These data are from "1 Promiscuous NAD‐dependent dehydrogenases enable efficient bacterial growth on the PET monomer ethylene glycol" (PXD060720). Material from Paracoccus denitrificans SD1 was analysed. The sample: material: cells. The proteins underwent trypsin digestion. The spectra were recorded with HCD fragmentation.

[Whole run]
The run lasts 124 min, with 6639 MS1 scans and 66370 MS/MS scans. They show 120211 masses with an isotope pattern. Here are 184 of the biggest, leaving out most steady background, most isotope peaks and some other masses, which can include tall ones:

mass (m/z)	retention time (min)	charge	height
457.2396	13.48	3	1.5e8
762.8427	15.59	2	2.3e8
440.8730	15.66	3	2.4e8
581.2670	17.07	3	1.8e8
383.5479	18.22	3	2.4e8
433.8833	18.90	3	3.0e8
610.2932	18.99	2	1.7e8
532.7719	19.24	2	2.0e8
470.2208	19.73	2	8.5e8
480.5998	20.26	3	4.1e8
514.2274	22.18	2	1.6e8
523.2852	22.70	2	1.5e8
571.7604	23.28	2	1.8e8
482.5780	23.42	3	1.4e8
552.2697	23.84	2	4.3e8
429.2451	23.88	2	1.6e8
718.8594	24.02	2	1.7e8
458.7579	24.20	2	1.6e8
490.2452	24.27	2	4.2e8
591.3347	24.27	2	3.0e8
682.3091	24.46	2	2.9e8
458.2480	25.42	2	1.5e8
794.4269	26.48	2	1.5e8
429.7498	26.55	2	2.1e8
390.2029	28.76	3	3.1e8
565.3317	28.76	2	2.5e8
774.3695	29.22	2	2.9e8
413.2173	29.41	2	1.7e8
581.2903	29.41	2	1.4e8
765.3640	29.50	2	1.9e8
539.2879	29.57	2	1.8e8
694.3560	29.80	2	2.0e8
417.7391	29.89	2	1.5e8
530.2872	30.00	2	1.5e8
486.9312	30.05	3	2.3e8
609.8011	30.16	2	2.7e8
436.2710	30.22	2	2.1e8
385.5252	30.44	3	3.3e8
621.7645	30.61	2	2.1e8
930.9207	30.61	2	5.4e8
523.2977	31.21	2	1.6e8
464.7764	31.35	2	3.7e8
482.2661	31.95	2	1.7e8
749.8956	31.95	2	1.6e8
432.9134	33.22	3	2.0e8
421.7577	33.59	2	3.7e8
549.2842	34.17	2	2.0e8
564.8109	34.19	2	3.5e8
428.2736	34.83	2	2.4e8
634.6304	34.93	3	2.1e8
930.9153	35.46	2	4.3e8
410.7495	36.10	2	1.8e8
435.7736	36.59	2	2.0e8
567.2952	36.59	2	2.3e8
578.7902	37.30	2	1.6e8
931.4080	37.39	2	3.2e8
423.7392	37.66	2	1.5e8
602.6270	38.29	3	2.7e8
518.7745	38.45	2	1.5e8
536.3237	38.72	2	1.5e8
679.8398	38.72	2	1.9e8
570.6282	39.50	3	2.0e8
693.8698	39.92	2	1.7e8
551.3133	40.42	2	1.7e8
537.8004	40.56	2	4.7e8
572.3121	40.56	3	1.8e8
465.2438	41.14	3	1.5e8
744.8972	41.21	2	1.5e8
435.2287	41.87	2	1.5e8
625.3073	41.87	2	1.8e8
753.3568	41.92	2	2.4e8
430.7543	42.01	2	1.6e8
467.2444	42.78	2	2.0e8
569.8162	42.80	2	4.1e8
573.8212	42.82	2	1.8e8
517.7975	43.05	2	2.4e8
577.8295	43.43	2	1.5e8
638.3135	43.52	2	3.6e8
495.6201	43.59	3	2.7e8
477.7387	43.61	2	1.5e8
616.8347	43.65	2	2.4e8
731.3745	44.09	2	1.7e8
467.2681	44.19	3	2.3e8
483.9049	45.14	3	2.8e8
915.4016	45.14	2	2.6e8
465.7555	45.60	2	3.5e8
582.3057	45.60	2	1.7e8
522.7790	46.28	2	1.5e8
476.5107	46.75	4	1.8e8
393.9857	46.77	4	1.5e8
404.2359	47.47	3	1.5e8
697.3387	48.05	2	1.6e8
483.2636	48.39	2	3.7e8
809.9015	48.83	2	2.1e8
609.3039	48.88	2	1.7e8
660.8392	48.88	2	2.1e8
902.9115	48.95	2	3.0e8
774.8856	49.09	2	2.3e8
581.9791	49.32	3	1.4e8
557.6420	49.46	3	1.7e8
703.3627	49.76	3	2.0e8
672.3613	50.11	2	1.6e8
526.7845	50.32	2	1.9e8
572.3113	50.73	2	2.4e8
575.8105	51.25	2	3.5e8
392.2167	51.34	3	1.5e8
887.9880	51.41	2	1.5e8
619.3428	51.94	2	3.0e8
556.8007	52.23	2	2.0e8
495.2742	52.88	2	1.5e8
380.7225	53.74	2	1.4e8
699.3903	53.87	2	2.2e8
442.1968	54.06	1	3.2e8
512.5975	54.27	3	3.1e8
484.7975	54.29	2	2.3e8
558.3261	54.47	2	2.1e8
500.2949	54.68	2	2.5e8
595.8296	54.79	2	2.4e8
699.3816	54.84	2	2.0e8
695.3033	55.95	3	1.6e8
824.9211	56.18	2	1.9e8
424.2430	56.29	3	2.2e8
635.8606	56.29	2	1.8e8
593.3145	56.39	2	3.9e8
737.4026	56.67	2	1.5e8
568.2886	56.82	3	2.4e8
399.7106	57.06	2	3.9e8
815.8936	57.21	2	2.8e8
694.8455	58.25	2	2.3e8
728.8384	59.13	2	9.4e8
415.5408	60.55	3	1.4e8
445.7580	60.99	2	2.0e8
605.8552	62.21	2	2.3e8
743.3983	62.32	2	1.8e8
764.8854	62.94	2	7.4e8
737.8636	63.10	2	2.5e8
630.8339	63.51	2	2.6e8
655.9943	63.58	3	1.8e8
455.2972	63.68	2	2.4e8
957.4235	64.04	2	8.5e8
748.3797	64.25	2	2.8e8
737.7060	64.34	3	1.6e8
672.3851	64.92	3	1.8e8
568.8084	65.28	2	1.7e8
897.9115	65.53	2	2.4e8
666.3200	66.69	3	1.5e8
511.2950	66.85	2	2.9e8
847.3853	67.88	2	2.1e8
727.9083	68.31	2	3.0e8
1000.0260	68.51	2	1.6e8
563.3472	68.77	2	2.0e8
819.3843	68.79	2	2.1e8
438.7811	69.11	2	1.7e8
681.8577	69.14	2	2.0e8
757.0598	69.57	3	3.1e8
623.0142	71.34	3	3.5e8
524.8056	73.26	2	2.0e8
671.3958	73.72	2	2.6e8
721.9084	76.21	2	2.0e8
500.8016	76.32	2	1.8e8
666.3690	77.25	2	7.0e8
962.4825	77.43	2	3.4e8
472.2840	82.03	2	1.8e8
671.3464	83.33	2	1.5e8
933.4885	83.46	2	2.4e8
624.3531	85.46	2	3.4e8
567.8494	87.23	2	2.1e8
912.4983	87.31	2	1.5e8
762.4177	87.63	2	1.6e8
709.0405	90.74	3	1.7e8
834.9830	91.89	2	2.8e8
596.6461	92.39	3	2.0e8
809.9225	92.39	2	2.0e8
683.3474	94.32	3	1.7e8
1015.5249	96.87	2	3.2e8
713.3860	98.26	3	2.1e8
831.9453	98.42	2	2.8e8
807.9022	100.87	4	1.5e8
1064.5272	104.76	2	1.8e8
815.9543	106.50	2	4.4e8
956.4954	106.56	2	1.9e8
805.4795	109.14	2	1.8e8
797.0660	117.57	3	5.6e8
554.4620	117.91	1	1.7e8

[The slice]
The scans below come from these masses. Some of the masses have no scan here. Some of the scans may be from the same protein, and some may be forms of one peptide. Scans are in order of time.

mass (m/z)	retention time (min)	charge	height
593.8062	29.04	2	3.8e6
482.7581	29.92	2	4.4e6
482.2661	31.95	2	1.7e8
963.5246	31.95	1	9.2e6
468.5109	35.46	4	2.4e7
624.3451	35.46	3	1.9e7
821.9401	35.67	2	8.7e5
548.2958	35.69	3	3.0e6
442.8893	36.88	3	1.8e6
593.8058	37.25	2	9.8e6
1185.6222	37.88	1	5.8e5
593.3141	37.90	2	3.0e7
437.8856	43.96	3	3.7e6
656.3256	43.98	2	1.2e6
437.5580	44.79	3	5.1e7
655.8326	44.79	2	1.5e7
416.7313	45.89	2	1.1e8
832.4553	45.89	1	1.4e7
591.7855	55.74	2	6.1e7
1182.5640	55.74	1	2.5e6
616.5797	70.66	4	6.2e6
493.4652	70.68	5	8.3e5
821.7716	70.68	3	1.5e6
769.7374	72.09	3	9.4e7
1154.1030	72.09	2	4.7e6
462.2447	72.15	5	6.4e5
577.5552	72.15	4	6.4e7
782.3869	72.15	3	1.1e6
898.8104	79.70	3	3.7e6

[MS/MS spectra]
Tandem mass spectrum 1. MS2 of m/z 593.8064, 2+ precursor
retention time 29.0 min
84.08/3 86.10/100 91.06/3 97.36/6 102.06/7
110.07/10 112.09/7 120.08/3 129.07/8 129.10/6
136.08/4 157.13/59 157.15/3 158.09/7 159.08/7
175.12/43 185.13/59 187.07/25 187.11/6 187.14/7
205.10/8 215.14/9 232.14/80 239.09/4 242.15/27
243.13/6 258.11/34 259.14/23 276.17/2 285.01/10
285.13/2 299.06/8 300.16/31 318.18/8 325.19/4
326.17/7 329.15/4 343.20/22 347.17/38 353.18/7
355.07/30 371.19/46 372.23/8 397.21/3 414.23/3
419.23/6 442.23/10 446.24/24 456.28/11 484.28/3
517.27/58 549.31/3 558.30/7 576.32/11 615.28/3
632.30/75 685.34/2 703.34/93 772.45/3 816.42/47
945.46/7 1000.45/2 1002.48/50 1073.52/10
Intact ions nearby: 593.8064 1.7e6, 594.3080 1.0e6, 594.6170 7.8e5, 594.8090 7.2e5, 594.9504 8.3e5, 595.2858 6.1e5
Assigned peaks: 86.10 = imm. L/I; 703.34 = y7; 232.14 = y2; 632.30 = y6; 185.13 = b2; 157.13 = a2; 517.27 = y5; 1002.48 = y10; 816.42 = y8; 371.19 = b4; 175.12 = y1; 347.17 = y3; 258.11 = int. AGE; 300.16 = int. GEL; 242.15 = b3; 187.07 = int. GE; 446.24 = y4; 343.20 = a4; 456.28 = a5; 1073.52 = y11; 215.14 = int. EL-CO; 129.07 = int. AG; 158.09 = y1-NH3; 353.18 = b4-H2O; 945.46 = y9; 112.09 = imm. R-NH3; 102.06 = imm. E; 159.08 = int. GE-CO; 243.13 = int. EL; 484.28 = b5; 615.28 = y6-NH3
Match: LAGELADAVN[Deamidated]GR (prob. 99%)
Source protein: Small ribosomal subunit protein uS7 (rpsG, A1B022)

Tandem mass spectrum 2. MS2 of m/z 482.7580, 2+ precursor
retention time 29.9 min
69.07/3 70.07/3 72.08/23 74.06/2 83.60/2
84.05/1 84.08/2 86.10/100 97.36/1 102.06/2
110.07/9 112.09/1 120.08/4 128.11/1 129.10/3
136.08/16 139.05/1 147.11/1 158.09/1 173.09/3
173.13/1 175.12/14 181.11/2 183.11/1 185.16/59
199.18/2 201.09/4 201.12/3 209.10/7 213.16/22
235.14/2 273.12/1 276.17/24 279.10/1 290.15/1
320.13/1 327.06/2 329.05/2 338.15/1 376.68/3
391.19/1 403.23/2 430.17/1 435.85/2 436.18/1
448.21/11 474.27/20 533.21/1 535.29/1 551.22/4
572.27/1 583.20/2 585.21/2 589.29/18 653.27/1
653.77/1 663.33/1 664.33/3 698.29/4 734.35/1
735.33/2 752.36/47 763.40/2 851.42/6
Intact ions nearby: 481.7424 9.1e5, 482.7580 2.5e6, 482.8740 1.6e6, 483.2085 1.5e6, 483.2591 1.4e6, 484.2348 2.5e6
Assigned peaks: 86.10 = imm. L/I; 185.16 = a2; 752.36 = y6; 72.08 = imm. V; 213.16 = b2; 474.27 = y4; 589.29 = y5; 136.08 = imm. Y; 175.12 = y1; 851.42 = y7; 376.68 = y6(2+); 403.23 = y3; 735.33 = y6-NH3; 290.15 = y2; 734.35 = y6-H2O; 279.10 = int. YN[Deamidated]; 158.09 = y1-NH3; 112.09 = imm. R-NH3; 273.12 = y2-NH3; 572.27 = y5-NH3
Match: IVYN[Deamidated]ALDR (prob. 99%)
Source protein: Small ribosomal subunit protein uS7 (rpsG, A1B022)

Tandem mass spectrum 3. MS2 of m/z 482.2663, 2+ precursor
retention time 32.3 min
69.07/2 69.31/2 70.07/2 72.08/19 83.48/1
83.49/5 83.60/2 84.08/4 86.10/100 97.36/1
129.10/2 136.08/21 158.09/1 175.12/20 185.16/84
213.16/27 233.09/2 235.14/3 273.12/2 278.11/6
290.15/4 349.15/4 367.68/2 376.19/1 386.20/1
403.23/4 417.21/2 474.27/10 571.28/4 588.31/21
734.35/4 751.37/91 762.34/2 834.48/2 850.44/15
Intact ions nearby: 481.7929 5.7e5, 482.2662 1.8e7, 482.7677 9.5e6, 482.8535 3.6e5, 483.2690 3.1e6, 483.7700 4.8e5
Compared with scan 2, this peptide measures about 0.98 Da lighter. Shared peaks include that scan's b2, y1, y2, y3 and y4. Shifted by that mass, divided by the ion's charge: that scan's y5 to 588.31, y6 to 751.37, y6(2+) to 376.19, y7 to 850.44.
Assigned peaks: 86.10 = imm. L/I; 751.37 = y6; 185.16 = a2; 213.16 = b2; 136.08 = imm. Y; 588.31 = y5; 175.12 = y1; 72.08 = imm. V; 850.44 = y7; 474.27 = y4; 278.11 = int. YN; 349.15 = int. YNA; 734.35 = y6-NH3; 403.23 = y3; 571.28 = y5-NH3; 290.15 = y2; 273.12 = y2-NH3; 367.68 = y6-NH3(2+); 417.21 = y7-NH3(2+); 376.19 = y6(2+); 386.20 = y3-NH3; 158.09 = y1-NH3
Match: IVYNALDR (prob. 99%)
Source protein: Small ribosomal subunit protein uS7 (rpsG, A1B022)

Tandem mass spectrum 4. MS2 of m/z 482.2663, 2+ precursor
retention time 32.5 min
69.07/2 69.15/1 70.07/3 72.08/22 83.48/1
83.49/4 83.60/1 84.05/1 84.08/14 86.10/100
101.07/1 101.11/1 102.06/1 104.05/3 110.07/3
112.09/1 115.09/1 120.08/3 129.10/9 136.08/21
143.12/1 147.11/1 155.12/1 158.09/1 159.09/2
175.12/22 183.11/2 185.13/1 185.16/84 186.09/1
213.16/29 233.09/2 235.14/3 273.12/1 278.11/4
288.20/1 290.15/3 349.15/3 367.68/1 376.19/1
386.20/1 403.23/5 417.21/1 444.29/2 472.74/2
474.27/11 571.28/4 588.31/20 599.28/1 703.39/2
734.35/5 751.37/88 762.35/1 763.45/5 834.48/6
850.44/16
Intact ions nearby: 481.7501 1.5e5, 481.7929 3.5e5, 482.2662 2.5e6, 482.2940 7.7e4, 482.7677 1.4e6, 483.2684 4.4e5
Same precursor as scan 3 and at about the same time. Shared peaks include scan 3's y1, y2, y3, y4, y5, y6, y6(2+) and y7.
Assigned peaks: 86.10 = imm. L/I; 751.37 = y6; 185.16 = a2; 213.16 = b2; 175.12 = y1; 72.08 = imm. V; 136.08 = imm. Y; 588.31 = y5; 850.44 = y7; 474.27 = y4; 734.35 = y6-NH3; 403.23 = y3; 278.11 = int. YN; 571.28 = y5-NH3; 290.15 = y2; 349.15 = int. YNA; 273.12 = y2-NH3; 386.20 = y3-NH3; 186.09 = int. NA; 417.21 = y7-NH3(2+); 367.68 = y6-NH3(2+); 158.09 = y1-NH3; 112.09 = imm. R-NH3; 185.13 = int. AL; 376.19 = y6(2+)
Match: IVYNALDR (prob. 99%)
Source protein: Small ribosomal subunit protein uS7 (rpsG, A1B022)

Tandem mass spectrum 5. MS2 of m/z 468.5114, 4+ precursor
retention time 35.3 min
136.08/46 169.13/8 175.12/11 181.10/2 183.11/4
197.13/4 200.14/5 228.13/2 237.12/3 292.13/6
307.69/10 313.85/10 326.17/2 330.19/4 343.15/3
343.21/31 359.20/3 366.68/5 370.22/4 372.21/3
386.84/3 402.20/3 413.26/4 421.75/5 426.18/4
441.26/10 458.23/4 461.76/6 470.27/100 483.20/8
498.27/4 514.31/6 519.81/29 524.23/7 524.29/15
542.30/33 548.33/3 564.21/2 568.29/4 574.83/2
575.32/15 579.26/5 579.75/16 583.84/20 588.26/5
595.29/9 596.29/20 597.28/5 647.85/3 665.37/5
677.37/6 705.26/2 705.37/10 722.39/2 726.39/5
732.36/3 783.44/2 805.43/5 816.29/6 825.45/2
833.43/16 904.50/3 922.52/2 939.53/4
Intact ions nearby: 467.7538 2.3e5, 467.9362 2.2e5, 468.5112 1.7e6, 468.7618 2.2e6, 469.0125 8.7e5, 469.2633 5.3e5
Assigned peaks: 470.27 = y8(2+); 136.08 = imm. Y; 542.30 = b6; 519.81 = y9(2+); 583.84 = y10(2+); 833.43 = b8; 575.32 = y10-NH3(2+); 524.29 = b6-H2O; 175.12 = y1; 705.37 = b7; 441.26 = b5; 307.69 = y5(2+); 313.85 = y8(3+); 169.13 = int. VP-CO; 514.31 = a6; 461.76 = y8-NH3(2+); 677.37 = a7; 292.13 = int. YQ; 200.14 = int. QV-CO; 665.37 = y11(2+); 726.39 = y6-NH3; 421.75 = y7(2+); 805.43 = a8; 413.26 = a5; 197.13 = int. VP; 498.27 = y4-NH3; 939.53 = y8; 370.22 = b4; 359.20 = y3; 372.21 = y6(2+); 326.17 = int. PVE; 574.83 = y10-H2O(2+); 228.13 = int. QV; 825.45 = y7-NH3; 922.52 = y8-NH3
Match: RVGGATYQVPVEVRPSR (prob. 99%)
Source protein: Small ribosomal subunit protein uS7 (rpsG, A1B022)

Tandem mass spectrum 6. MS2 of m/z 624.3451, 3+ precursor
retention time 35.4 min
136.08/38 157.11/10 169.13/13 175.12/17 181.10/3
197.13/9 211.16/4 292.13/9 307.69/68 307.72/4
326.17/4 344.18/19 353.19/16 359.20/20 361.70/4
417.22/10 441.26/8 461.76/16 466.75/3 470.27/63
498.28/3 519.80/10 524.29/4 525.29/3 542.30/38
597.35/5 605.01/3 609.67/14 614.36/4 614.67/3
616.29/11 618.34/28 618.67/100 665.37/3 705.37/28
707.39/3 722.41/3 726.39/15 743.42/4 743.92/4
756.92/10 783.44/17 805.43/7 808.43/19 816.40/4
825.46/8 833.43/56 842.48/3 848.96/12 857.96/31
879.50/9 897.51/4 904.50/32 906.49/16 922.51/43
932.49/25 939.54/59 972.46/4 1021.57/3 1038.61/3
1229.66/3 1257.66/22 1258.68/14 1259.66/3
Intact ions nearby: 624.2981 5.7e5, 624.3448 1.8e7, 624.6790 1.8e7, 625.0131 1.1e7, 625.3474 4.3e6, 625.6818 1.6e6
Same neutral mass as scan 5, in a different charge state and at about the same time. Shared peaks include that scan's b8, y1, y3, y5(2+), y8, y8(2+), y9(2+) and y11(2+).
Assigned peaks: 618.67 = parent-NH3(3+); 307.69 = y5(2+); 470.27 = y8(2+); 939.54 = y8; 833.43 = b8; 922.51 = y8-NH3; 136.08 = imm. Y; 542.30 = b6; 904.50 = a9; 857.96 = y16(2+); 618.34 = parent-H2O(3+); 705.37 = b7; 932.49 = b9; 1257.66 = b12; 359.20 = y3; 808.43 = y15(2+); 344.18 = b7-H2O(2+); 175.12 = y1; 461.76 = y8-NH3(2+); 353.19 = b7(2+); 726.39 = y6-NH3; 169.13 = int. VP-CO; 848.96 = b16(2+); 756.92 = b14(2+); 157.11 = y1-H2O; 417.22 = b8(2+); 519.80 = y9(2+); 292.13 = int. YQ; 197.13 = int. VP; 441.26 = b5; 825.46 = y7-NH3; 805.43 = a8; 597.35 = y5-NH3; 524.29 = b6-H2O; 326.17 = int. PVE; 816.40 = b8-NH3; 743.42 = y6; 1038.61 = y9; 498.28 = y4-NH3; 1229.66 = a12; 665.37 = y11(2+); 842.48 = y7; 466.75 = b9(2+)
Match: RVGGATYQVPVEVRPSR (prob. 99%)
Source protein: Small ribosomal subunit protein uS7 (rpsG, A1B022)

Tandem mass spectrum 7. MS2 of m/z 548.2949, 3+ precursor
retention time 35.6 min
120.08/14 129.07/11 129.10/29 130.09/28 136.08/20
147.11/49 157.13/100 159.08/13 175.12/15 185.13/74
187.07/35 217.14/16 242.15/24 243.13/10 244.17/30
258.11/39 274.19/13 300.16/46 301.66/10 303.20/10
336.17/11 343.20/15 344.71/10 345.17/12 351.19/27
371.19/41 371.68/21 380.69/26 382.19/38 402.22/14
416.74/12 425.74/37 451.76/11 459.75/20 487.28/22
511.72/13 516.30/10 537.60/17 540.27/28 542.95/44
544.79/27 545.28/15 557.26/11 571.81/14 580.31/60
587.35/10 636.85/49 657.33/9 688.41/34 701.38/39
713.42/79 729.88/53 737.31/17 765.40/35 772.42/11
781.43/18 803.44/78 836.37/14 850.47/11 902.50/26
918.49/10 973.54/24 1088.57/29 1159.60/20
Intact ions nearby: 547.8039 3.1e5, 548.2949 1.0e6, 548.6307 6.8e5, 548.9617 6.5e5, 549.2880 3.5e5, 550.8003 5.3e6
Relative to scan 1, this peptide measures about 456.26 Da heavier. Shared peaks include that scan's b2, b3 and b4. Moved by the same mass: that scan's y2 to 688.41 (y7 here), y3 to 803.44 (y8 here), y4 to 902.50 (y9 here), y5 to 973.54 (y10 here), y6 to 1088.57 (y11 here).
Assigned peaks: 157.13 = a2; 803.44 = y8; 185.13 = b2; 580.31 = y12(2+); 729.88 = y15(2+); 147.11 = y1; 636.85 = y13(2+); 300.16 = int. GEL; 371.19 = b4; 258.11 = int. AGE; 187.07 = int. GE; 765.40 = y16(2+); 688.41 = y7; 1088.57 = y11; 129.10 = y1-H2O; 130.09 = y1-NH3; 544.79 = y11(2+); 902.50 = y9; 242.15 = b3; 973.54 = y10; 487.28 = y10(2+); 1159.60 = y12; 343.20 = a4; 402.22 = y8(2+); 159.08 = int. GT; 451.76 = y9(2+); 129.07 = int. AG; 344.71 = y7(2+); 243.13 = int. EL
Match: LAGELADAVN[Deamidated]GRGTAVK (prob. 99%)
Source protein: Small ribosomal subunit protein uS7 (rpsG, A1B022)

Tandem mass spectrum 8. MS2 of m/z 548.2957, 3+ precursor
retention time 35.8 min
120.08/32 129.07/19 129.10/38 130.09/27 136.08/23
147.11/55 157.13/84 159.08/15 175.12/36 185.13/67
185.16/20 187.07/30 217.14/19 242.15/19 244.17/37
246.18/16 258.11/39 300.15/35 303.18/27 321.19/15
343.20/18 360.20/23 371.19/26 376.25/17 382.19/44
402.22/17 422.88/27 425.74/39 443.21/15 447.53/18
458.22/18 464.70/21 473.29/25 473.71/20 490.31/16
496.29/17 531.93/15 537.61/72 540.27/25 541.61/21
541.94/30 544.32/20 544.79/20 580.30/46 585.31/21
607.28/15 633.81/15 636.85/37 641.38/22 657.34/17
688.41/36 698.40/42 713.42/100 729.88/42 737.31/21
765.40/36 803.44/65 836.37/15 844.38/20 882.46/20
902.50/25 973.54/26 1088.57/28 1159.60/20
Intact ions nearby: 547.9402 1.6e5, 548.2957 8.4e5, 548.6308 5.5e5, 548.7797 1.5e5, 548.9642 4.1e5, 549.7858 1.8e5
Same precursor as scan 7 and at about the same time. The peaks in common include that scan's y10, y11, y11(2+), y12, y12(2+), y13(2+), y15(2+) and y16(2+).
Assigned peaks: 157.13 = a2; 185.13 = b2; 803.44 = y8; 147.11 = y1; 580.30 = y12(2+); 729.88 = y15(2+); 258.11 = int. AGE; 129.10 = y1-H2O; 636.85 = y13(2+); 688.41 = y7; 765.40 = y16(2+); 300.15 = int. GEL; 1088.57 = y11; 130.09 = y1-NH3; 371.19 = b4; 973.54 = y10; 902.50 = y9; 1159.60 = y12; 544.79 = y11(2+); 242.15 = b3; 343.20 = a4; 402.22 = y8(2+); 246.18 = y2
Match: LAGELADAVN[Deamidated]GRGTAVK (prob. 99%)
Source protein: Small ribosomal subunit protein uS7 (rpsG, A1B022)

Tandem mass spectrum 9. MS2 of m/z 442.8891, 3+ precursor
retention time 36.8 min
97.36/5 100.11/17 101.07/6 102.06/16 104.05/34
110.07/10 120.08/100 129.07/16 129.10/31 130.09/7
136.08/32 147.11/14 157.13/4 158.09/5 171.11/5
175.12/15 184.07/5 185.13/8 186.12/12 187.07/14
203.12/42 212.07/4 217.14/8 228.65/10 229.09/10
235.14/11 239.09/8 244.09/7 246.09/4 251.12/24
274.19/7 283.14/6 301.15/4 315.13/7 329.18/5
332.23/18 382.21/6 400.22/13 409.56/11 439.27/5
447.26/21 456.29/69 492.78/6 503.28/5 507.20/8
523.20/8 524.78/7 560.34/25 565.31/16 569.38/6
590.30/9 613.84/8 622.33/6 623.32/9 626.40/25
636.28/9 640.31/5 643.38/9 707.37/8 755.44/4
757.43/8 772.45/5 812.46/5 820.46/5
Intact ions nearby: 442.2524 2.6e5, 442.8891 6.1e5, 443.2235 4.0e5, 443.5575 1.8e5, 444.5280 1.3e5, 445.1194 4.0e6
Assigned peaks: 120.08 = imm. F; 104.05 = imm. M; 129.10 = y1-H2O; 560.34 = y5; 251.12 = a2; 447.26 = y4; 332.23 = y3; 147.11 = y1; 643.38 = y6-CH4SO; 590.30 = y10(2+); 507.20 = b4; 707.37 = y6; 130.09 = y1-NH3; 524.78 = y9(2+); 492.78 = y9-CH4SO(2+); 820.46 = y7; 301.15 = int. DGK
Match: FMNNLM[Oxidation]IDGKK (prob. 99%)
Source protein: Small ribosomal subunit protein uS7 (rpsG, A1B022)

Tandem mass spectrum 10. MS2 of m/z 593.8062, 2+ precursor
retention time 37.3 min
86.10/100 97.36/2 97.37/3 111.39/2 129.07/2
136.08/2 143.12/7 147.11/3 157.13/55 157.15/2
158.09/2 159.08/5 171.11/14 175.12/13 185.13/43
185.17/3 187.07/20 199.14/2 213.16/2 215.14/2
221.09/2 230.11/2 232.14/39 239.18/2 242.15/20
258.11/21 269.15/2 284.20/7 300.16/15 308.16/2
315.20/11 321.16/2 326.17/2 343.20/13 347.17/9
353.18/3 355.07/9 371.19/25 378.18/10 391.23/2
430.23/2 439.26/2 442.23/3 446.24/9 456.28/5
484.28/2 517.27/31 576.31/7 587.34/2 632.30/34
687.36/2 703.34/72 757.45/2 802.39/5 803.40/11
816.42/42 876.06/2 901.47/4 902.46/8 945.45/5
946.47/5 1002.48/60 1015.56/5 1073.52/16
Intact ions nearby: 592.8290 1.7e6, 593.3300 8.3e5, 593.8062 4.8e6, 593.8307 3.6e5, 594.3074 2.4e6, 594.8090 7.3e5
Same precursor as scan 1, but 8 min later. Shared peaks include that scan's y3, y4, y5, y6, y7, y8, y10 and y11.
Assigned peaks: 86.10 = imm. L/I; 703.34 = y7; 1002.48 = y10; 157.13 = a2; 185.13 = b2; 816.42 = y8; 232.14 = y2; 632.30 = y6; 517.27 = y5; 371.19 = b4; 258.11 = int. AGE; 187.07 = int. GE; 242.15 = b3; 1073.52 = y11; 300.16 = int. GEL; 171.11 = int. AV; 175.12 = y1; 343.20 = a4; 446.24 = y4; 347.17 = y3; 143.12 = int. AV-CO; 159.08 = int. GE-CO; 456.28 = a5; 353.18 = b4-H2O; 158.09 = y1-NH3; 484.28 = b5; 129.07 = int. AG
Match: LAGELADAVN[Deamidated]GR (prob. 99%)
Source protein: Small ribosomal subunit protein uS7 (rpsG, A1B022)

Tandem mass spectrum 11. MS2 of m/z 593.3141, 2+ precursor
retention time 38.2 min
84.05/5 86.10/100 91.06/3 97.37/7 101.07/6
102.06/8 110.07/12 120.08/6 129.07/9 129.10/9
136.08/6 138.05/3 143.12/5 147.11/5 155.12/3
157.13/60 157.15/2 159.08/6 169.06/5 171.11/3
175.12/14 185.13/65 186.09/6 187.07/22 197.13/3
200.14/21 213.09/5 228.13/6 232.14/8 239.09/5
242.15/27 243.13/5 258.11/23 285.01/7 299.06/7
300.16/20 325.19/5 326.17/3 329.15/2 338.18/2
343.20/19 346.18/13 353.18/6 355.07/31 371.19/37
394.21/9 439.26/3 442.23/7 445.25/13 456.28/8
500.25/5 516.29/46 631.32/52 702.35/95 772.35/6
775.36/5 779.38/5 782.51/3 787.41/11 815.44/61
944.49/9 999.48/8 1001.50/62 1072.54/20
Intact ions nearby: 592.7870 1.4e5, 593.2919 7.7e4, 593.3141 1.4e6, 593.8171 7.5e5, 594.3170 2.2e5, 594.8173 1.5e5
Relative to scan 10, this peptide measures about 0.98 Da lighter. Shared peaks include that scan's b2, b3, b4, y1 and y2. Shifted by that mass: that scan's y3 to 346.18, y4 to 445.25, y5 to 516.29, y6 to 631.32, y7 to 702.35.
Assigned peaks: 86.10 = imm. L/I; 702.35 = y7; 185.13 = b2; 1001.50 = y10; 815.44 = y8; 157.13 = a2; 631.32 = y6; 516.29 = y5; 371.19 = b4; 242.15 = b3; 258.11 = int. AGE; 187.07 = int. GE; 300.16 = int. GEL; 1072.54 = y11; 343.20 = a4; 175.12 = y1; 445.25 = y4; 346.18 = y3; 129.07 = int. AG; 944.49 = y9; 102.06 = imm. E; 232.14 = y2; 353.18 = b4-H2O; 159.08 = int. GE-CO; 101.07 = int. AG-CO; 143.12 = int. AV-CO; 169.06 = int. GE-H2O; 84.05 = imm. E-H2O; 243.13 = int. EL; 171.11 = int. AV; 329.15 = y3-NH3
Match: LAGELADAVNGR (prob. 99%)
Source protein: Small ribosomal subunit protein uS7 (rpsG, A1B022)

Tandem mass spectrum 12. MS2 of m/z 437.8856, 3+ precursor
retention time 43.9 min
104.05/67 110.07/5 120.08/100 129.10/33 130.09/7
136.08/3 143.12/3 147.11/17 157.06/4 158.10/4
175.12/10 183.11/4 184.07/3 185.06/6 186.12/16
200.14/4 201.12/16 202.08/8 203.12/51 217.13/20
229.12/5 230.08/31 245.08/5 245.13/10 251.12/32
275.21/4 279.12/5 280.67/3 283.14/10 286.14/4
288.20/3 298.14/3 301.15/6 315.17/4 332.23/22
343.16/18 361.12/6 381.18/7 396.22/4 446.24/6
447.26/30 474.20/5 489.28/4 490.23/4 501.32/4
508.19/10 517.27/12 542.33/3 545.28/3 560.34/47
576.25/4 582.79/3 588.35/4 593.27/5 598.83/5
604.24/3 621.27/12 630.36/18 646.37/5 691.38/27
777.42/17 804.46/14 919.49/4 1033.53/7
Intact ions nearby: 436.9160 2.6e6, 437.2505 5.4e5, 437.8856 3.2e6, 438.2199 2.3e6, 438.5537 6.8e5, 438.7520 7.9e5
Against scan 9, this peptide measures about 15.01 Da lighter. Shared peaks include scan 9's y1, y3, y4 and y5. Shifted by that mass, divided by the ion's charge: that scan's y9(2+) to 517.27, y10(2+) to 582.79.
Assigned peaks: 120.08 = imm. F; 104.05 = imm. M; 560.34 = y5; 129.10 = y1-H2O; 251.12 = a2; 230.08 = int. NN[Deamidated]; 447.26 = y4; 691.38 = y6; 332.23 = y3; 343.16 = int. NN[Deamidated]L; 147.11 = y1; 201.12 = int. N[Deamidated]L-CO; 186.12 = int. GK; 804.46 = y7; 517.27 = y9(2+); 621.27 = b5; 245.13 = int. LM; 508.19 = b4; 202.08 = int. NN[Deamidated]-CO; 1033.53 = y9; 130.09 = y1-NH3; 361.12 = int. MNN[Deamidated]; 301.15 = int. DGK; 474.20 = int. MNN[Deamidated]L; 593.27 = a5; 279.12 = b2; 229.12 = int. N[Deamidated]L; 919.49 = y8; 286.14 = int. IDG; 275.21 = y2; 542.33 = y5-H2O; 604.24 = b5-NH3; 280.67 = y5(2+); 582.79 = y10(2+)
Match: FMNN[Deamidated]LMIDGKK (prob. 85%); alternatively FMN[Deamidated]NLMIDGKK (prob. 15%)
Source protein: Small ribosomal subunit protein uS7 (rpsG, A1B022)

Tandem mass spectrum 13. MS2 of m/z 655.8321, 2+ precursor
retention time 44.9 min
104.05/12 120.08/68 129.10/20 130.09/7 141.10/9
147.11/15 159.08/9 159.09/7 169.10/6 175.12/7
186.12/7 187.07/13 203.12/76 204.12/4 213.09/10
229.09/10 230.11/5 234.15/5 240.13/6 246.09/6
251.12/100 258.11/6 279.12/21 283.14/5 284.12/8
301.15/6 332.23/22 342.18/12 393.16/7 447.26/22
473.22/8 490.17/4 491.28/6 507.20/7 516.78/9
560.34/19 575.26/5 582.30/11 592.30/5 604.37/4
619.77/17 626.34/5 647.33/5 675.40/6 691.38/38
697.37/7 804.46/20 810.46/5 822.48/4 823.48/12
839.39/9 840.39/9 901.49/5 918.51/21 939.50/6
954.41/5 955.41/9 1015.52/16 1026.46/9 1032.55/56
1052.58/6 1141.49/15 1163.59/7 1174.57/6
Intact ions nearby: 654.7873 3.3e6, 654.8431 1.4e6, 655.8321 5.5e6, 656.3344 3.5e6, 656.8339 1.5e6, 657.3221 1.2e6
Against scan 12, the neutral mass is about 0.99 Da lighter. Shared peaks include scan 12's b2, y1, y3, y4, y5, y6 and y7. Moved by the same mass, divided by the ion's charge: that scan's b4 to 507.20, y8 to 918.51, y9 to 1032.55, y9(2+) to 516.78, y10(2+) to 582.30.
Assigned peaks: 251.12 = a2; 120.08 = imm. F; 1032.55 = y9; 691.38 = y6; 332.23 = y3; 447.26 = y4; 918.51 = y8; 279.12 = b2; 804.46 = y7; 129.10 = y1-H2O; 560.34 = y5; 1015.52 = y9-NH3; 147.11 = y1; 104.05 = imm. M; 342.18 = int. NNL; 582.30 = y10(2+); 229.09 = int. NN; 516.78 = y9(2+); 473.22 = int. MNNL; 186.12 = int. GK; 130.09 = y1-NH3; 393.16 = b3; 1163.59 = y10; 507.20 = b4; 246.09 = int. MN; 301.15 = int. DGK; 901.49 = y8-NH3; 647.33 = parent-NH3(2+); 490.17 = b4-NH3
Match: FMNNLMIDGKK (prob. 99%)
Source protein: Small ribosomal subunit protein uS7 (rpsG, A1B022)

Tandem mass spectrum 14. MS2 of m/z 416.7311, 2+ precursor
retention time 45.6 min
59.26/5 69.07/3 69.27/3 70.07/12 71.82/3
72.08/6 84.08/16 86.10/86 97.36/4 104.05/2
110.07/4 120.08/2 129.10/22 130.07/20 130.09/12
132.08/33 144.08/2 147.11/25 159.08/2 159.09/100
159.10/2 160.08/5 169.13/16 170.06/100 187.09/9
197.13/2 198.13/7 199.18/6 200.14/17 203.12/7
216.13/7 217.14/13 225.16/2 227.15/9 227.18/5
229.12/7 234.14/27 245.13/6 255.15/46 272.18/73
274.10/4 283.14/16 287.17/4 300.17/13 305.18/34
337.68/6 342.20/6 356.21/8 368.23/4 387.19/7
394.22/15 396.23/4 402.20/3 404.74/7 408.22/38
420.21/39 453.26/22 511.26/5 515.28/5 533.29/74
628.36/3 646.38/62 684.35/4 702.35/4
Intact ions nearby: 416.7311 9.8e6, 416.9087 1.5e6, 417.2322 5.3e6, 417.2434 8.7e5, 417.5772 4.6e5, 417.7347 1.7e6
Assigned peaks: 159.09 = imm. W; 86.10 = imm. L/I; 533.29 = y5; 272.18 = a2; 646.38 = y6; 420.21 = y4; 408.22 = parent-NH3(2+); 305.18 = y3; 234.14 = y2; 147.11 = y1; 129.10 = y1-H2O; 84.08 = imm. K-NH3; 300.17 = b2; 130.09 = y1-NH3; 216.13 = y2-H2O; 229.12 = int. ID; 387.19 = int. IDAS; 342.20 = int. LID; 199.18 = int. LI-CO; 227.18 = int. LI; 515.28 = y5-H2O; 274.10 = int. DAS; 287.17 = y3-H2O; 402.20 = y4-H2O; 628.36 = y6-H2O
Match: WLIDASK (prob. 99%)
Source protein: Small ribosomal subunit protein uS7 (rpsG, A1B022)

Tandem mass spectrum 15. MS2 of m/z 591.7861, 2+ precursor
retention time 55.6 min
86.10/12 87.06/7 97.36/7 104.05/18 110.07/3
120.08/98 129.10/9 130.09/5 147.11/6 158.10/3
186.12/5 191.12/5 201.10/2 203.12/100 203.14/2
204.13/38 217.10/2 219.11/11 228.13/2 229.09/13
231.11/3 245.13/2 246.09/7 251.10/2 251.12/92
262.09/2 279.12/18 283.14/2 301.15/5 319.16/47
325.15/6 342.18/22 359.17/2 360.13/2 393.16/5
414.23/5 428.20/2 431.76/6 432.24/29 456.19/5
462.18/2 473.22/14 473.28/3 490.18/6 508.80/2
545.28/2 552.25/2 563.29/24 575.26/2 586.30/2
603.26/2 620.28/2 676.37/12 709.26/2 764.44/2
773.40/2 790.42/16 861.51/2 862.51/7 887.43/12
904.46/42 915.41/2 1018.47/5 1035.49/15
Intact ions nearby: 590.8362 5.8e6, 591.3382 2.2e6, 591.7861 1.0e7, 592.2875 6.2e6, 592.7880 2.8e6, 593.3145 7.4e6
Relative to scan 13, the neutral mass is about 128.09 Da lighter. Shared peaks include that scan's b2, b3 and y1. Shifted by that mass: that scan's y3 to 204.13 (y2 here), y4 to 319.16 (y3 here), y5 to 432.24 (y4 here), y6 to 563.29 (y5 here), y7 to 676.37 (y6 here).
Assigned peaks: 120.08 = imm. F; 251.12 = a2; 319.16 = y3; 904.46 = y8; 204.13 = y2; 432.24 = y4; 563.29 = y5; 342.18 = int. NNL; 104.05 = imm. M; 279.12 = b2; 790.42 = y7; 1035.49 = y9; 473.22 = int. MNNL; 229.09 = int. NN; 86.10 = imm. L/I; 676.37 = y6; 887.43 = y8-NH3; 129.10 = y1-H2O; 246.09 = int. MN; 87.06 = imm. N; 147.11 = y1; 490.18 = b4-NH3; 301.15 = y3-H2O; 414.23 = y4-H2O; 393.16 = b3; 186.12 = y2-H2O; 130.09 = y1-NH3; 359.17 = int. NLM; 228.13 = int. NL; 245.13 = int. LM; 360.13 = int. MNN; 620.28 = b5; 201.10 = int. NN-CO; 545.28 = y5-H2O; 603.26 = b5-NH3
Match: FMNNLMIDGK (prob. 99%)
Source protein: Small ribosomal subunit protein uS7 (rpsG, A1B022)

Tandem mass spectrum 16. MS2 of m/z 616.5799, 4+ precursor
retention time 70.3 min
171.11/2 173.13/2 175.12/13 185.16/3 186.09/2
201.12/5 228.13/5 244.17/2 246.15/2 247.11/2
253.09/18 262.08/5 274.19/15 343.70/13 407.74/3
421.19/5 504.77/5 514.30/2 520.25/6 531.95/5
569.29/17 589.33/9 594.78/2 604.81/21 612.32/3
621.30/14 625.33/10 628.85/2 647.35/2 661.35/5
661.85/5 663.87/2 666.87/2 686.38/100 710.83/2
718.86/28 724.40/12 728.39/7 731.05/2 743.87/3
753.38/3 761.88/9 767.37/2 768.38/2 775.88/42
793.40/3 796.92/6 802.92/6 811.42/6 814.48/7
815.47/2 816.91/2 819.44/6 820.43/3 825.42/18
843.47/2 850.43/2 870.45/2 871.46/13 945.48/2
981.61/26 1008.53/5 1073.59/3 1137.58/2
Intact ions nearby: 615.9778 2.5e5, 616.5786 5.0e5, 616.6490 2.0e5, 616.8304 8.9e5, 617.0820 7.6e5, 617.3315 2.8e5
Assigned peaks: 686.38 = y6; 775.88 = b13(2+); 718.86 = b12(2+); 604.81 = b10(2+); 825.42 = b14(2+); 569.29 = b9(2+); 274.19 = y2; 343.70 = y6(2+); 871.46 = b7; 175.12 = y1; 724.40 = b6; 625.33 = b5; 589.33 = y5; 728.39 = y13(2+); 814.48 = y7; 796.92 = y14(2+); 661.85 = b11(2+) M+1; 1008.53 = b8; 661.35 = b11(2+); 504.77 = b8(2+); 612.32 = parent-NH3(4+); 407.74 = y7(2+); 843.47 = a7; 663.87 = y12(2+); 816.91 = b14-NH3(2+); 514.30 = y9(2+); 767.37 = b13-NH3(2+); 870.45 = y15(2+)
Match: REPIEVFHEALDNVKPSVEVR (prob. 99%)
Source protein: Small ribosomal subunit protein uS7 (rpsG, A1B022)

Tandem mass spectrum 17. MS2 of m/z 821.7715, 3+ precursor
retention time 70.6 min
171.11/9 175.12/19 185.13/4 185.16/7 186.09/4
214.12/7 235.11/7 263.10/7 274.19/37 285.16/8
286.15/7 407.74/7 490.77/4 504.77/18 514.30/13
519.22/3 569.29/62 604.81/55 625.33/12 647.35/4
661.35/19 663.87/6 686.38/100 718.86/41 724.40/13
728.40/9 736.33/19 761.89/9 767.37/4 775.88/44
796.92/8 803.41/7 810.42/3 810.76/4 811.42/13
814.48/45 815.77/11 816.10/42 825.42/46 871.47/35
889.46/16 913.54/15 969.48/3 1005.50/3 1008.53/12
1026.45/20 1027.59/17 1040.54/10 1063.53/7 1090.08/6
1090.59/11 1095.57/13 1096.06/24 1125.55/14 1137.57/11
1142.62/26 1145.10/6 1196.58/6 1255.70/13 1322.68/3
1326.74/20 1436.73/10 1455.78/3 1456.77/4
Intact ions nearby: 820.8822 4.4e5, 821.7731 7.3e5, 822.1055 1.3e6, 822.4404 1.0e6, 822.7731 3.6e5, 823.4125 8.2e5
The same neutral mass as scan 16, in a different charge state and at about the same time. The peaks in common include scan 16's y2, y6, y7, y7(2+), y9(2+), y12(2+), y13(2+) and y14(2+).
Assigned peaks: 686.38 = y6; 569.29 = b9(2+); 604.81 = b10(2+); 825.42 = b14(2+); 814.48 = y7; 775.88 = b13(2+); 816.10 = parent-NH3(3+); 718.86 = b12(2+); 274.19 = y2; 871.47 = b7; 1142.62 = y10; 1326.74 = y12; 661.35 = b11(2+); 175.12 = y1; 504.77 = b8(2+); 1027.59 = y9; 889.46 = b15(2+); 913.54 = y8; 724.40 = b6; 1255.70 = y11; 1095.57 = b19(2+); 514.30 = y9(2+); 625.33 = b5; 1008.53 = b8; 815.77 = parent-H2O(3+); 1137.57 = b9; 1436.73 = b12; 728.40 = y13(2+); 796.92 = y14(2+); 286.15 = b2; 214.12 = int. NV; 407.74 = y7(2+); 663.87 = y12(2+); 1145.10 = b20(2+); 185.13 = int. AL; 767.37 = b13-NH3(2+); 1455.78 = y13
Match: REPIEVFHEALDNVKPSVEVR (prob. 99%)
Source protein: Small ribosomal subunit protein uS7 (rpsG, A1B022)

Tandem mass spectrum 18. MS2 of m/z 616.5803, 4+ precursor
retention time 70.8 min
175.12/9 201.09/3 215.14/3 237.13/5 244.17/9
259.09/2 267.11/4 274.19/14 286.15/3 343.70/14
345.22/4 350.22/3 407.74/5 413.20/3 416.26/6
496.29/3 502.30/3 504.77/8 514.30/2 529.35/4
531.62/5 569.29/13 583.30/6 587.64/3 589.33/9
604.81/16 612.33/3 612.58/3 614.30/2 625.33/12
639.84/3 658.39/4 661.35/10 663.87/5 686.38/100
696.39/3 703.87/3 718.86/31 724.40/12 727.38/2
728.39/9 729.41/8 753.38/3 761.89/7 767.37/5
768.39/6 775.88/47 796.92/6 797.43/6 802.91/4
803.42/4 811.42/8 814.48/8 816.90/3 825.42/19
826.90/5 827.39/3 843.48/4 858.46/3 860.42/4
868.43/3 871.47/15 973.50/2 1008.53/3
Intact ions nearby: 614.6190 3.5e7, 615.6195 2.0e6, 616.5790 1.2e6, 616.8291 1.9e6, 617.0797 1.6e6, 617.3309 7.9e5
Same neutral mass as scan 17, at another charge and at about the same time. The peaks in common include scan 17's y2, y6, y7, y7(2+), y9(2+), y12(2+), y13(2+) and y14(2+).
Assigned peaks: 686.38 = y6; 775.88 = b13(2+); 718.86 = b12(2+); 825.42 = b14(2+); 604.81 = b10(2+); 871.47 = b7; 343.70 = y6(2+); 274.19 = y2; 569.29 = b9(2+); 724.40 = b6; 625.33 = b5; 661.35 = b11(2+); 589.33 = y5; 728.39 = y13(2+); 175.12 = y1; 504.77 = b8(2+); 814.48 = y7; 797.43 = y14(2+) M+1; 796.92 = y14(2+); 531.62 = y14(3+); 767.37 = b13-NH3(2+); 407.74 = y7(2+); 663.87 = y12(2+); 843.48 = a7; 1008.53 = b8; 816.90 = b14-NH3(2+); 496.29 = b4; 286.15 = b2; 502.30 = y4; 612.58 = parent-NH3(4+) M+1; 413.20 = int. PSVE; 201.09 = int. EA; 612.33 = parent-NH3(4+); 514.30 = y9(2+)
Match: REPIEVFHEALDNVKPSVEVR (prob. 99%)
Source protein: Small ribosomal subunit protein uS7 (rpsG, A1B022)

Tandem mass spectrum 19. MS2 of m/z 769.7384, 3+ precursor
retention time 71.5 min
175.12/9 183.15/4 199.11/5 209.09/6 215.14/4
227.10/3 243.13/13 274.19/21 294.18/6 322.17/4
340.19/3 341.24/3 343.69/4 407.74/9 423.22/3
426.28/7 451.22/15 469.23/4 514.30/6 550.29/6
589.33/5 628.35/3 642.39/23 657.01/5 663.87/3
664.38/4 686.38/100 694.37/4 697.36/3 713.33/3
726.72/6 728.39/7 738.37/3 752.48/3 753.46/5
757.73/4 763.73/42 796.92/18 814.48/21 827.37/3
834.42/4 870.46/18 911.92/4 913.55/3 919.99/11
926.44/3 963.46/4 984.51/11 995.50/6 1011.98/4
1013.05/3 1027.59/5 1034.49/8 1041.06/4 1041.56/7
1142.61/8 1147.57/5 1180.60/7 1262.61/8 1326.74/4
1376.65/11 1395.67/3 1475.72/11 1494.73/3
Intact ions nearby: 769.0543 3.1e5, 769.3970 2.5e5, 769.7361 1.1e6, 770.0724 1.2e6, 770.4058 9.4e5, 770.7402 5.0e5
Against scan 16, this peptide measures about 156.10 Da lighter. Shared peaks include scan 16's y6(2+), y7, y7(2+), y9(2+), y12(2+), y13(2+), y14(2+) and y15(2+). Shifted by that mass: scan 16's b5 to 469.23 (b4 here).
Assigned peaks: 686.38 = y6; 763.73 = parent-H2O(3+); 274.19 = y2; 814.48 = y7; 870.46 = y15(2+); 796.92 = y14(2+); 451.22 = b4-H2O; 243.13 = int. IE; 984.51 = y17(2+); 1376.65 = b12-H2O; 1475.72 = b13-H2O; 919.99 = y16(2+); 175.12 = y1; 407.74 = y7(2+); 1262.61 = b11-H2O; 1142.61 = y10; 1034.49 = b9-H2O; 1041.56 = y18(2+) M+1; 728.39 = y13(2+); 550.29 = b5-H2O; 726.72 = y19(3+); 209.09 = b2-H2O; 514.30 = y9(2+); 199.11 = a2; 1147.57 = b10-H2O; 1027.59 = y9; 589.33 = y5; 1041.06 = y18(2+); 343.69 = y6(2+); 963.46 = b8-H2O; 834.42 = b7-H2O; 664.38 = y12(2+) M+1; 322.17 = b3-H2O; 215.14 = int. IE-CO; 469.23 = b4; 694.37 = y18(3+); 1326.74 = y12; 913.55 = y8; 663.87 = y12(2+); 697.36 = b6-H2O; 340.19 = b3; 227.10 = b2; 628.35 = y11(2+); 738.37 = b13-H2O(2+)
Match: EPIEVFHEALDNVKPSVEVR (prob. 99%)
Source protein: Small ribosomal subunit protein uS7 (rpsG, A1B022)

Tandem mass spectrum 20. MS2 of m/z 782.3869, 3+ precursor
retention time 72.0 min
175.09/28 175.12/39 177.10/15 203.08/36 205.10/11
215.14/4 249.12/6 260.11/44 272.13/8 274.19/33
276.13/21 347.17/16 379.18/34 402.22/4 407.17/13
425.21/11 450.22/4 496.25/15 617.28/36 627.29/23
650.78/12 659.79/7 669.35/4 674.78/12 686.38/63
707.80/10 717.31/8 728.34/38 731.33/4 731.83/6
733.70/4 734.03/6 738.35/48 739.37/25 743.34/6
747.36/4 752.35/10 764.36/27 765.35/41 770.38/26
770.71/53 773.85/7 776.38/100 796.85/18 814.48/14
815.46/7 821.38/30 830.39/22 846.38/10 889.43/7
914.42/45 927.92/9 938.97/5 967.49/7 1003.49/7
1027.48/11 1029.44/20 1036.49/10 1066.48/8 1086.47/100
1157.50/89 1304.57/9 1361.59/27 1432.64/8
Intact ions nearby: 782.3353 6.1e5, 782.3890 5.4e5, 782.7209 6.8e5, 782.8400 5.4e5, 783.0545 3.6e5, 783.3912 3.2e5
Assigned peaks: 776.38 = parent-H2O(3+); 686.38 = y6; 175.12 = y1; 274.19 = y2; 821.38 = b14-H2O(2+); 739.37 = y19(3+); 830.39 = b14(2+); 814.48 = y7; 650.78 = b11-H2O(2+); 1027.48 = b18-H2O(2+); 707.80 = b12-H2O(2+); 1036.49 = b18(2+); 659.79 = b11(2+); 889.43 = y15(2+); 1003.49 = y17(2+); 938.97 = y16(2+); 747.36 = y13(2+)
Match: EPIEVFHEALDNVKPSVEVR, carrying a calcium ion in place of two protons (+37.947 Da) at an undetermined site (prob. 40%)
Source protein: Small ribosomal subunit protein uS7 (rpsG, A1B022), if the peptide is right

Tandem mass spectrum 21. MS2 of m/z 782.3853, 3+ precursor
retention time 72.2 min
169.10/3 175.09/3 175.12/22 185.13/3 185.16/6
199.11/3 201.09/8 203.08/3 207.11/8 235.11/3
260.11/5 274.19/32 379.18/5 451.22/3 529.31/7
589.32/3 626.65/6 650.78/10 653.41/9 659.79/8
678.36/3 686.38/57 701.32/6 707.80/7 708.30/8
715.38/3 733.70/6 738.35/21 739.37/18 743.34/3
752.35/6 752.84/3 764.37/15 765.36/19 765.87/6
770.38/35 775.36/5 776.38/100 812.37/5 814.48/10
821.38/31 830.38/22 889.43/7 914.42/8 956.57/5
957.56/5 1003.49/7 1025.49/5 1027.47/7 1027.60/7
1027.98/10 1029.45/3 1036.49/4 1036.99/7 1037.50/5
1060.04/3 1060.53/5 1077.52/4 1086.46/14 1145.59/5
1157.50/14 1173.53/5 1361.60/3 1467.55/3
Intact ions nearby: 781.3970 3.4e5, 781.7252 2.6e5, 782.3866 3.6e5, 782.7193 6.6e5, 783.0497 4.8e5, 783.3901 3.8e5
Assigned peaks: 776.38 = parent-H2O(3+); 686.38 = y6; 274.19 = y2; 821.38 = b14-H2O(2+); 175.12 = y1; 830.38 = b14(2+); 738.35 = y13-H2O(2+); 739.37 = y19(3+); 814.48 = y7; 1027.98 = b18-NH3(2+); 650.78 = b11-H2O(2+); 659.79 = b11(2+); 708.30 = b12-NH3(2+); 707.80 = b12-H2O(2+); 889.43 = y15(2+); 1036.99 = b18(2+) M+1; 1003.49 = y17(2+); 1027.47 = b18-H2O(2+); 1027.60 = y9; 1036.49 = b18(2+); 1077.52 = b19-NH3(2+); 185.13 = int. AL; 589.32 = y5; 451.22 = b4-H2O; 199.11 = a2; 1060.04 = y18(2+)
Match: EPIEVFHEALDNVKPSVEVR plus a calcium ion in place of two protons (+37.947 Da), site not determined (prob. 40%)
Source protein: Small ribosomal subunit protein uS7 (rpsG, A1B022), if the peptide is right

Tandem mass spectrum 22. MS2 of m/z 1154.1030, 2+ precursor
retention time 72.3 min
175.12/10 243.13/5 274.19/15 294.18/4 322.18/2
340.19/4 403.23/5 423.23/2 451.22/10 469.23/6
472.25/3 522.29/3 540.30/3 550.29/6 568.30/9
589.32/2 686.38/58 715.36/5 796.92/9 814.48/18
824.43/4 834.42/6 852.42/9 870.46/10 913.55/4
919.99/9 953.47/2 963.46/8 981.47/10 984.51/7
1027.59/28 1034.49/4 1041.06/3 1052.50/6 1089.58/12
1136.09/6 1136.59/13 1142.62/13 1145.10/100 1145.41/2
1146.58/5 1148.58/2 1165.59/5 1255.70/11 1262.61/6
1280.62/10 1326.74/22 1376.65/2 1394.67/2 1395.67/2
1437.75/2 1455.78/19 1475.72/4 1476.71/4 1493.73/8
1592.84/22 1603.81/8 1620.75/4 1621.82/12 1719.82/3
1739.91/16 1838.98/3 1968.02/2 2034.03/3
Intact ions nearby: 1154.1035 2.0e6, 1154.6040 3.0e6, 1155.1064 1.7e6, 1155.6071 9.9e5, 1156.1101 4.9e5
Same neutral mass as scan 19, in a different charge state. Shared peaks include scan 19's y9, y10, y12, y14(2+), y15(2+), y16(2+), y17(2+) and y18(2+).
Assigned peaks: 1145.10 = parent-H2O(2+); 686.38 = y6; 1027.59 = y9; 1326.74 = y12; 1592.84 = y14; 1455.78 = y13; 814.48 = y7; 1739.91 = y15; 274.19 = y2; 1142.62 = y10; 1089.58 = y19(2+); 1621.82 = b14; 1255.70 = y11; 451.22 = b4-H2O; 870.46 = y15(2+); 175.12 = y1; 981.47 = b8; 1280.62 = b11; 568.30 = b5; 796.92 = y14(2+); 852.42 = b7; 919.99 = y16(2+); 1493.73 = b13; 963.46 = b8-H2O; 1603.81 = b14-H2O; 984.51 = y17(2+); 550.29 = b5-H2O; 469.23 = b4; 1262.61 = b11-H2O; 834.42 = b7-H2O; 1052.50 = b9; 403.23 = y3; 715.36 = b6; 1165.59 = b10; 243.13 = int. IE; 913.55 = y8; 1475.72 = b13-H2O; 824.43 = a7; 1034.49 = b9-H2O; 1476.71 = b13-NH3; 340.19 = b3; 1041.06 = y18(2+); 540.30 = a5; 1838.98 = y16; 1395.67 = b12 M+1; 1968.02 = y17; 322.18 = b3-H2O; 1394.67 = b12; 1376.65 = b12-H2O; 953.47 = a8
Match: EPIEVFHEALDNVKPSVEVR (prob. 99%)
Source protein: Small ribosomal subunit protein uS7 (rpsG, A1B022)

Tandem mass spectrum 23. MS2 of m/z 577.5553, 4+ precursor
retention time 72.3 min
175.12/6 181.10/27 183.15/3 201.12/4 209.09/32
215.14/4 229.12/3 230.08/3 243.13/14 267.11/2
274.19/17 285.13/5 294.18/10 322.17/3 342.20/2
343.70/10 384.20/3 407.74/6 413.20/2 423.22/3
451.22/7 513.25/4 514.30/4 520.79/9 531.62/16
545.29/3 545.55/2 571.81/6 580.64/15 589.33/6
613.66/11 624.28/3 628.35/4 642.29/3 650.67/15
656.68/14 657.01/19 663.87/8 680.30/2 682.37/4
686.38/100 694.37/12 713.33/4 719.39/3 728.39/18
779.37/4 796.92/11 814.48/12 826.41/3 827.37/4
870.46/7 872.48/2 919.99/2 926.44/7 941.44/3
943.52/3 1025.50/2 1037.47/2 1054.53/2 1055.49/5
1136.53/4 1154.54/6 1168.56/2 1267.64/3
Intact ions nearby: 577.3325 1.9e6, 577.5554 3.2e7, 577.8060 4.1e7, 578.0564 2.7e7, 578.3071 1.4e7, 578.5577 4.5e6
The same neutral mass as scan 22, in a different charge state and at about the same time. Shared peaks include scan 22's y1, y2, y6, y7, y14(2+), y15(2+) and y16(2+).
Assigned peaks: 686.38 = y6; 209.09 = b2-H2O; 657.01 = y17(3+) M+1; 728.39 = y13(2+); 274.19 = y2; 531.62 = y14(3+); 580.64 = y15(3+); 656.68 = y17(3+); 243.13 = int. IE; 814.48 = y7; 694.37 = y18(3+); 796.92 = y14(2+); 613.66 = y16(3+); 343.70 = y6(2+); 663.87 = y12(2+); 451.22 = b4-H2O; 870.46 = y15(2+); 407.74 = y7(2+); 571.81 = y10(2+); 175.12 = y1; 589.33 = y5; 285.13 = int. FH; 215.14 = int. IE-CO; 201.12 = int. EV-CO; 513.25 = int. EVFH; 628.35 = y11(2+); 322.17 = b3-H2O; 229.12 = int. EV; 545.29 = y19(4+); 230.08 = int. DN; 384.20 = int. VFH; 719.39 = y13-H2O(2+); 342.20 = int. IEV; 919.99 = y16(2+); 545.55 = y19(4+) M+1; 413.20 = int. PSVE; 267.11 = int. HE
Match: EPIEVFHEALDNVKPSVEVR (prob. 99%)
Source protein: Small ribosomal subunit protein uS7 (rpsG, A1B022)

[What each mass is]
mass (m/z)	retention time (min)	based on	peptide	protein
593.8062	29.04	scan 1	LAGELADAVN[Deamidated]GR	rpsG
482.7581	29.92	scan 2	IVYN[Deamidated]ALDR	rpsG
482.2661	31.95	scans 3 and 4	IVYNALDR	rpsG
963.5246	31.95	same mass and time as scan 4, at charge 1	IVYNALDR	rpsG
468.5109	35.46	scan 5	RVGGATYQVPVEVRPSR	rpsG
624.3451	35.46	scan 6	RVGGATYQVPVEVRPSR	rpsG
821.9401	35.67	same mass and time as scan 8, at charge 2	LAGELADAVN[Deamidated]GRGTAVK	rpsG
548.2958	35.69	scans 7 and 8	LAGELADAVN[Deamidated]GRGTAVK	rpsG
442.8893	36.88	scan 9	FMNNLM[Oxidation]IDGKK	rpsG
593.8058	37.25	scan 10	LAGELADAVN[Deamidated]GR	rpsG
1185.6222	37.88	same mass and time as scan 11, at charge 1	LAGELADAVNGR	rpsG
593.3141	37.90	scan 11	LAGELADAVNGR	rpsG
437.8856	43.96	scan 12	FMNN[Deamidated]LMIDGKK (site uncertain)	rpsG
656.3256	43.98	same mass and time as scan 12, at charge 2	FMNN[Deamidated]LMIDGKK (site uncertain)	rpsG
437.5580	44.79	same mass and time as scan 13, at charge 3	FMNNLMIDGKK	rpsG
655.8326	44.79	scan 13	FMNNLMIDGKK	rpsG
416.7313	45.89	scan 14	WLIDASK	rpsG
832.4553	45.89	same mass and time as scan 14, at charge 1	WLIDASK	rpsG
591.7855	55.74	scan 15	FMNNLMIDGK	rpsG
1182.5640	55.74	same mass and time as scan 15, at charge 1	FMNNLMIDGK	rpsG
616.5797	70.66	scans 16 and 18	REPIEVFHEALDNVKPSVEVR	rpsG
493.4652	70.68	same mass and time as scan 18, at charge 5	REPIEVFHEALDNVKPSVEVR	rpsG
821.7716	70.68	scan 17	REPIEVFHEALDNVKPSVEVR	rpsG
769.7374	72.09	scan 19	EPIEVFHEALDNVKPSVEVR	rpsG
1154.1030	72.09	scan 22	EPIEVFHEALDNVKPSVEVR	rpsG
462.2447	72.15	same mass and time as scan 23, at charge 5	EPIEVFHEALDNVKPSVEVR	rpsG
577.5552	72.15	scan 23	EPIEVFHEALDNVKPSVEVR	rpsG
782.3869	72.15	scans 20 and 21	EPIEVFHEALDNVKPSVEVR, carrying a calcium ion in place of two protons (+37.947 Da) at an undetermined site (only a guess)	rpsG, if the peptide is right
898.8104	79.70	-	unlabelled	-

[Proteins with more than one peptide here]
- Scans 1, 2, 3, 4, 5, 6, 7, 8, 9, 10, 11, 12, 13, 14, 15, 16, 17, 18, 19, 22 and 23: 9 peptides of Small ribosomal subunit protein uS7 (rpsG, A1B022). These scans cover residues 26-36, 42-49, 56-76, 79-95, 103-109 and 120-136 of its 156 residues. Scans 20 and 21 may belong here too.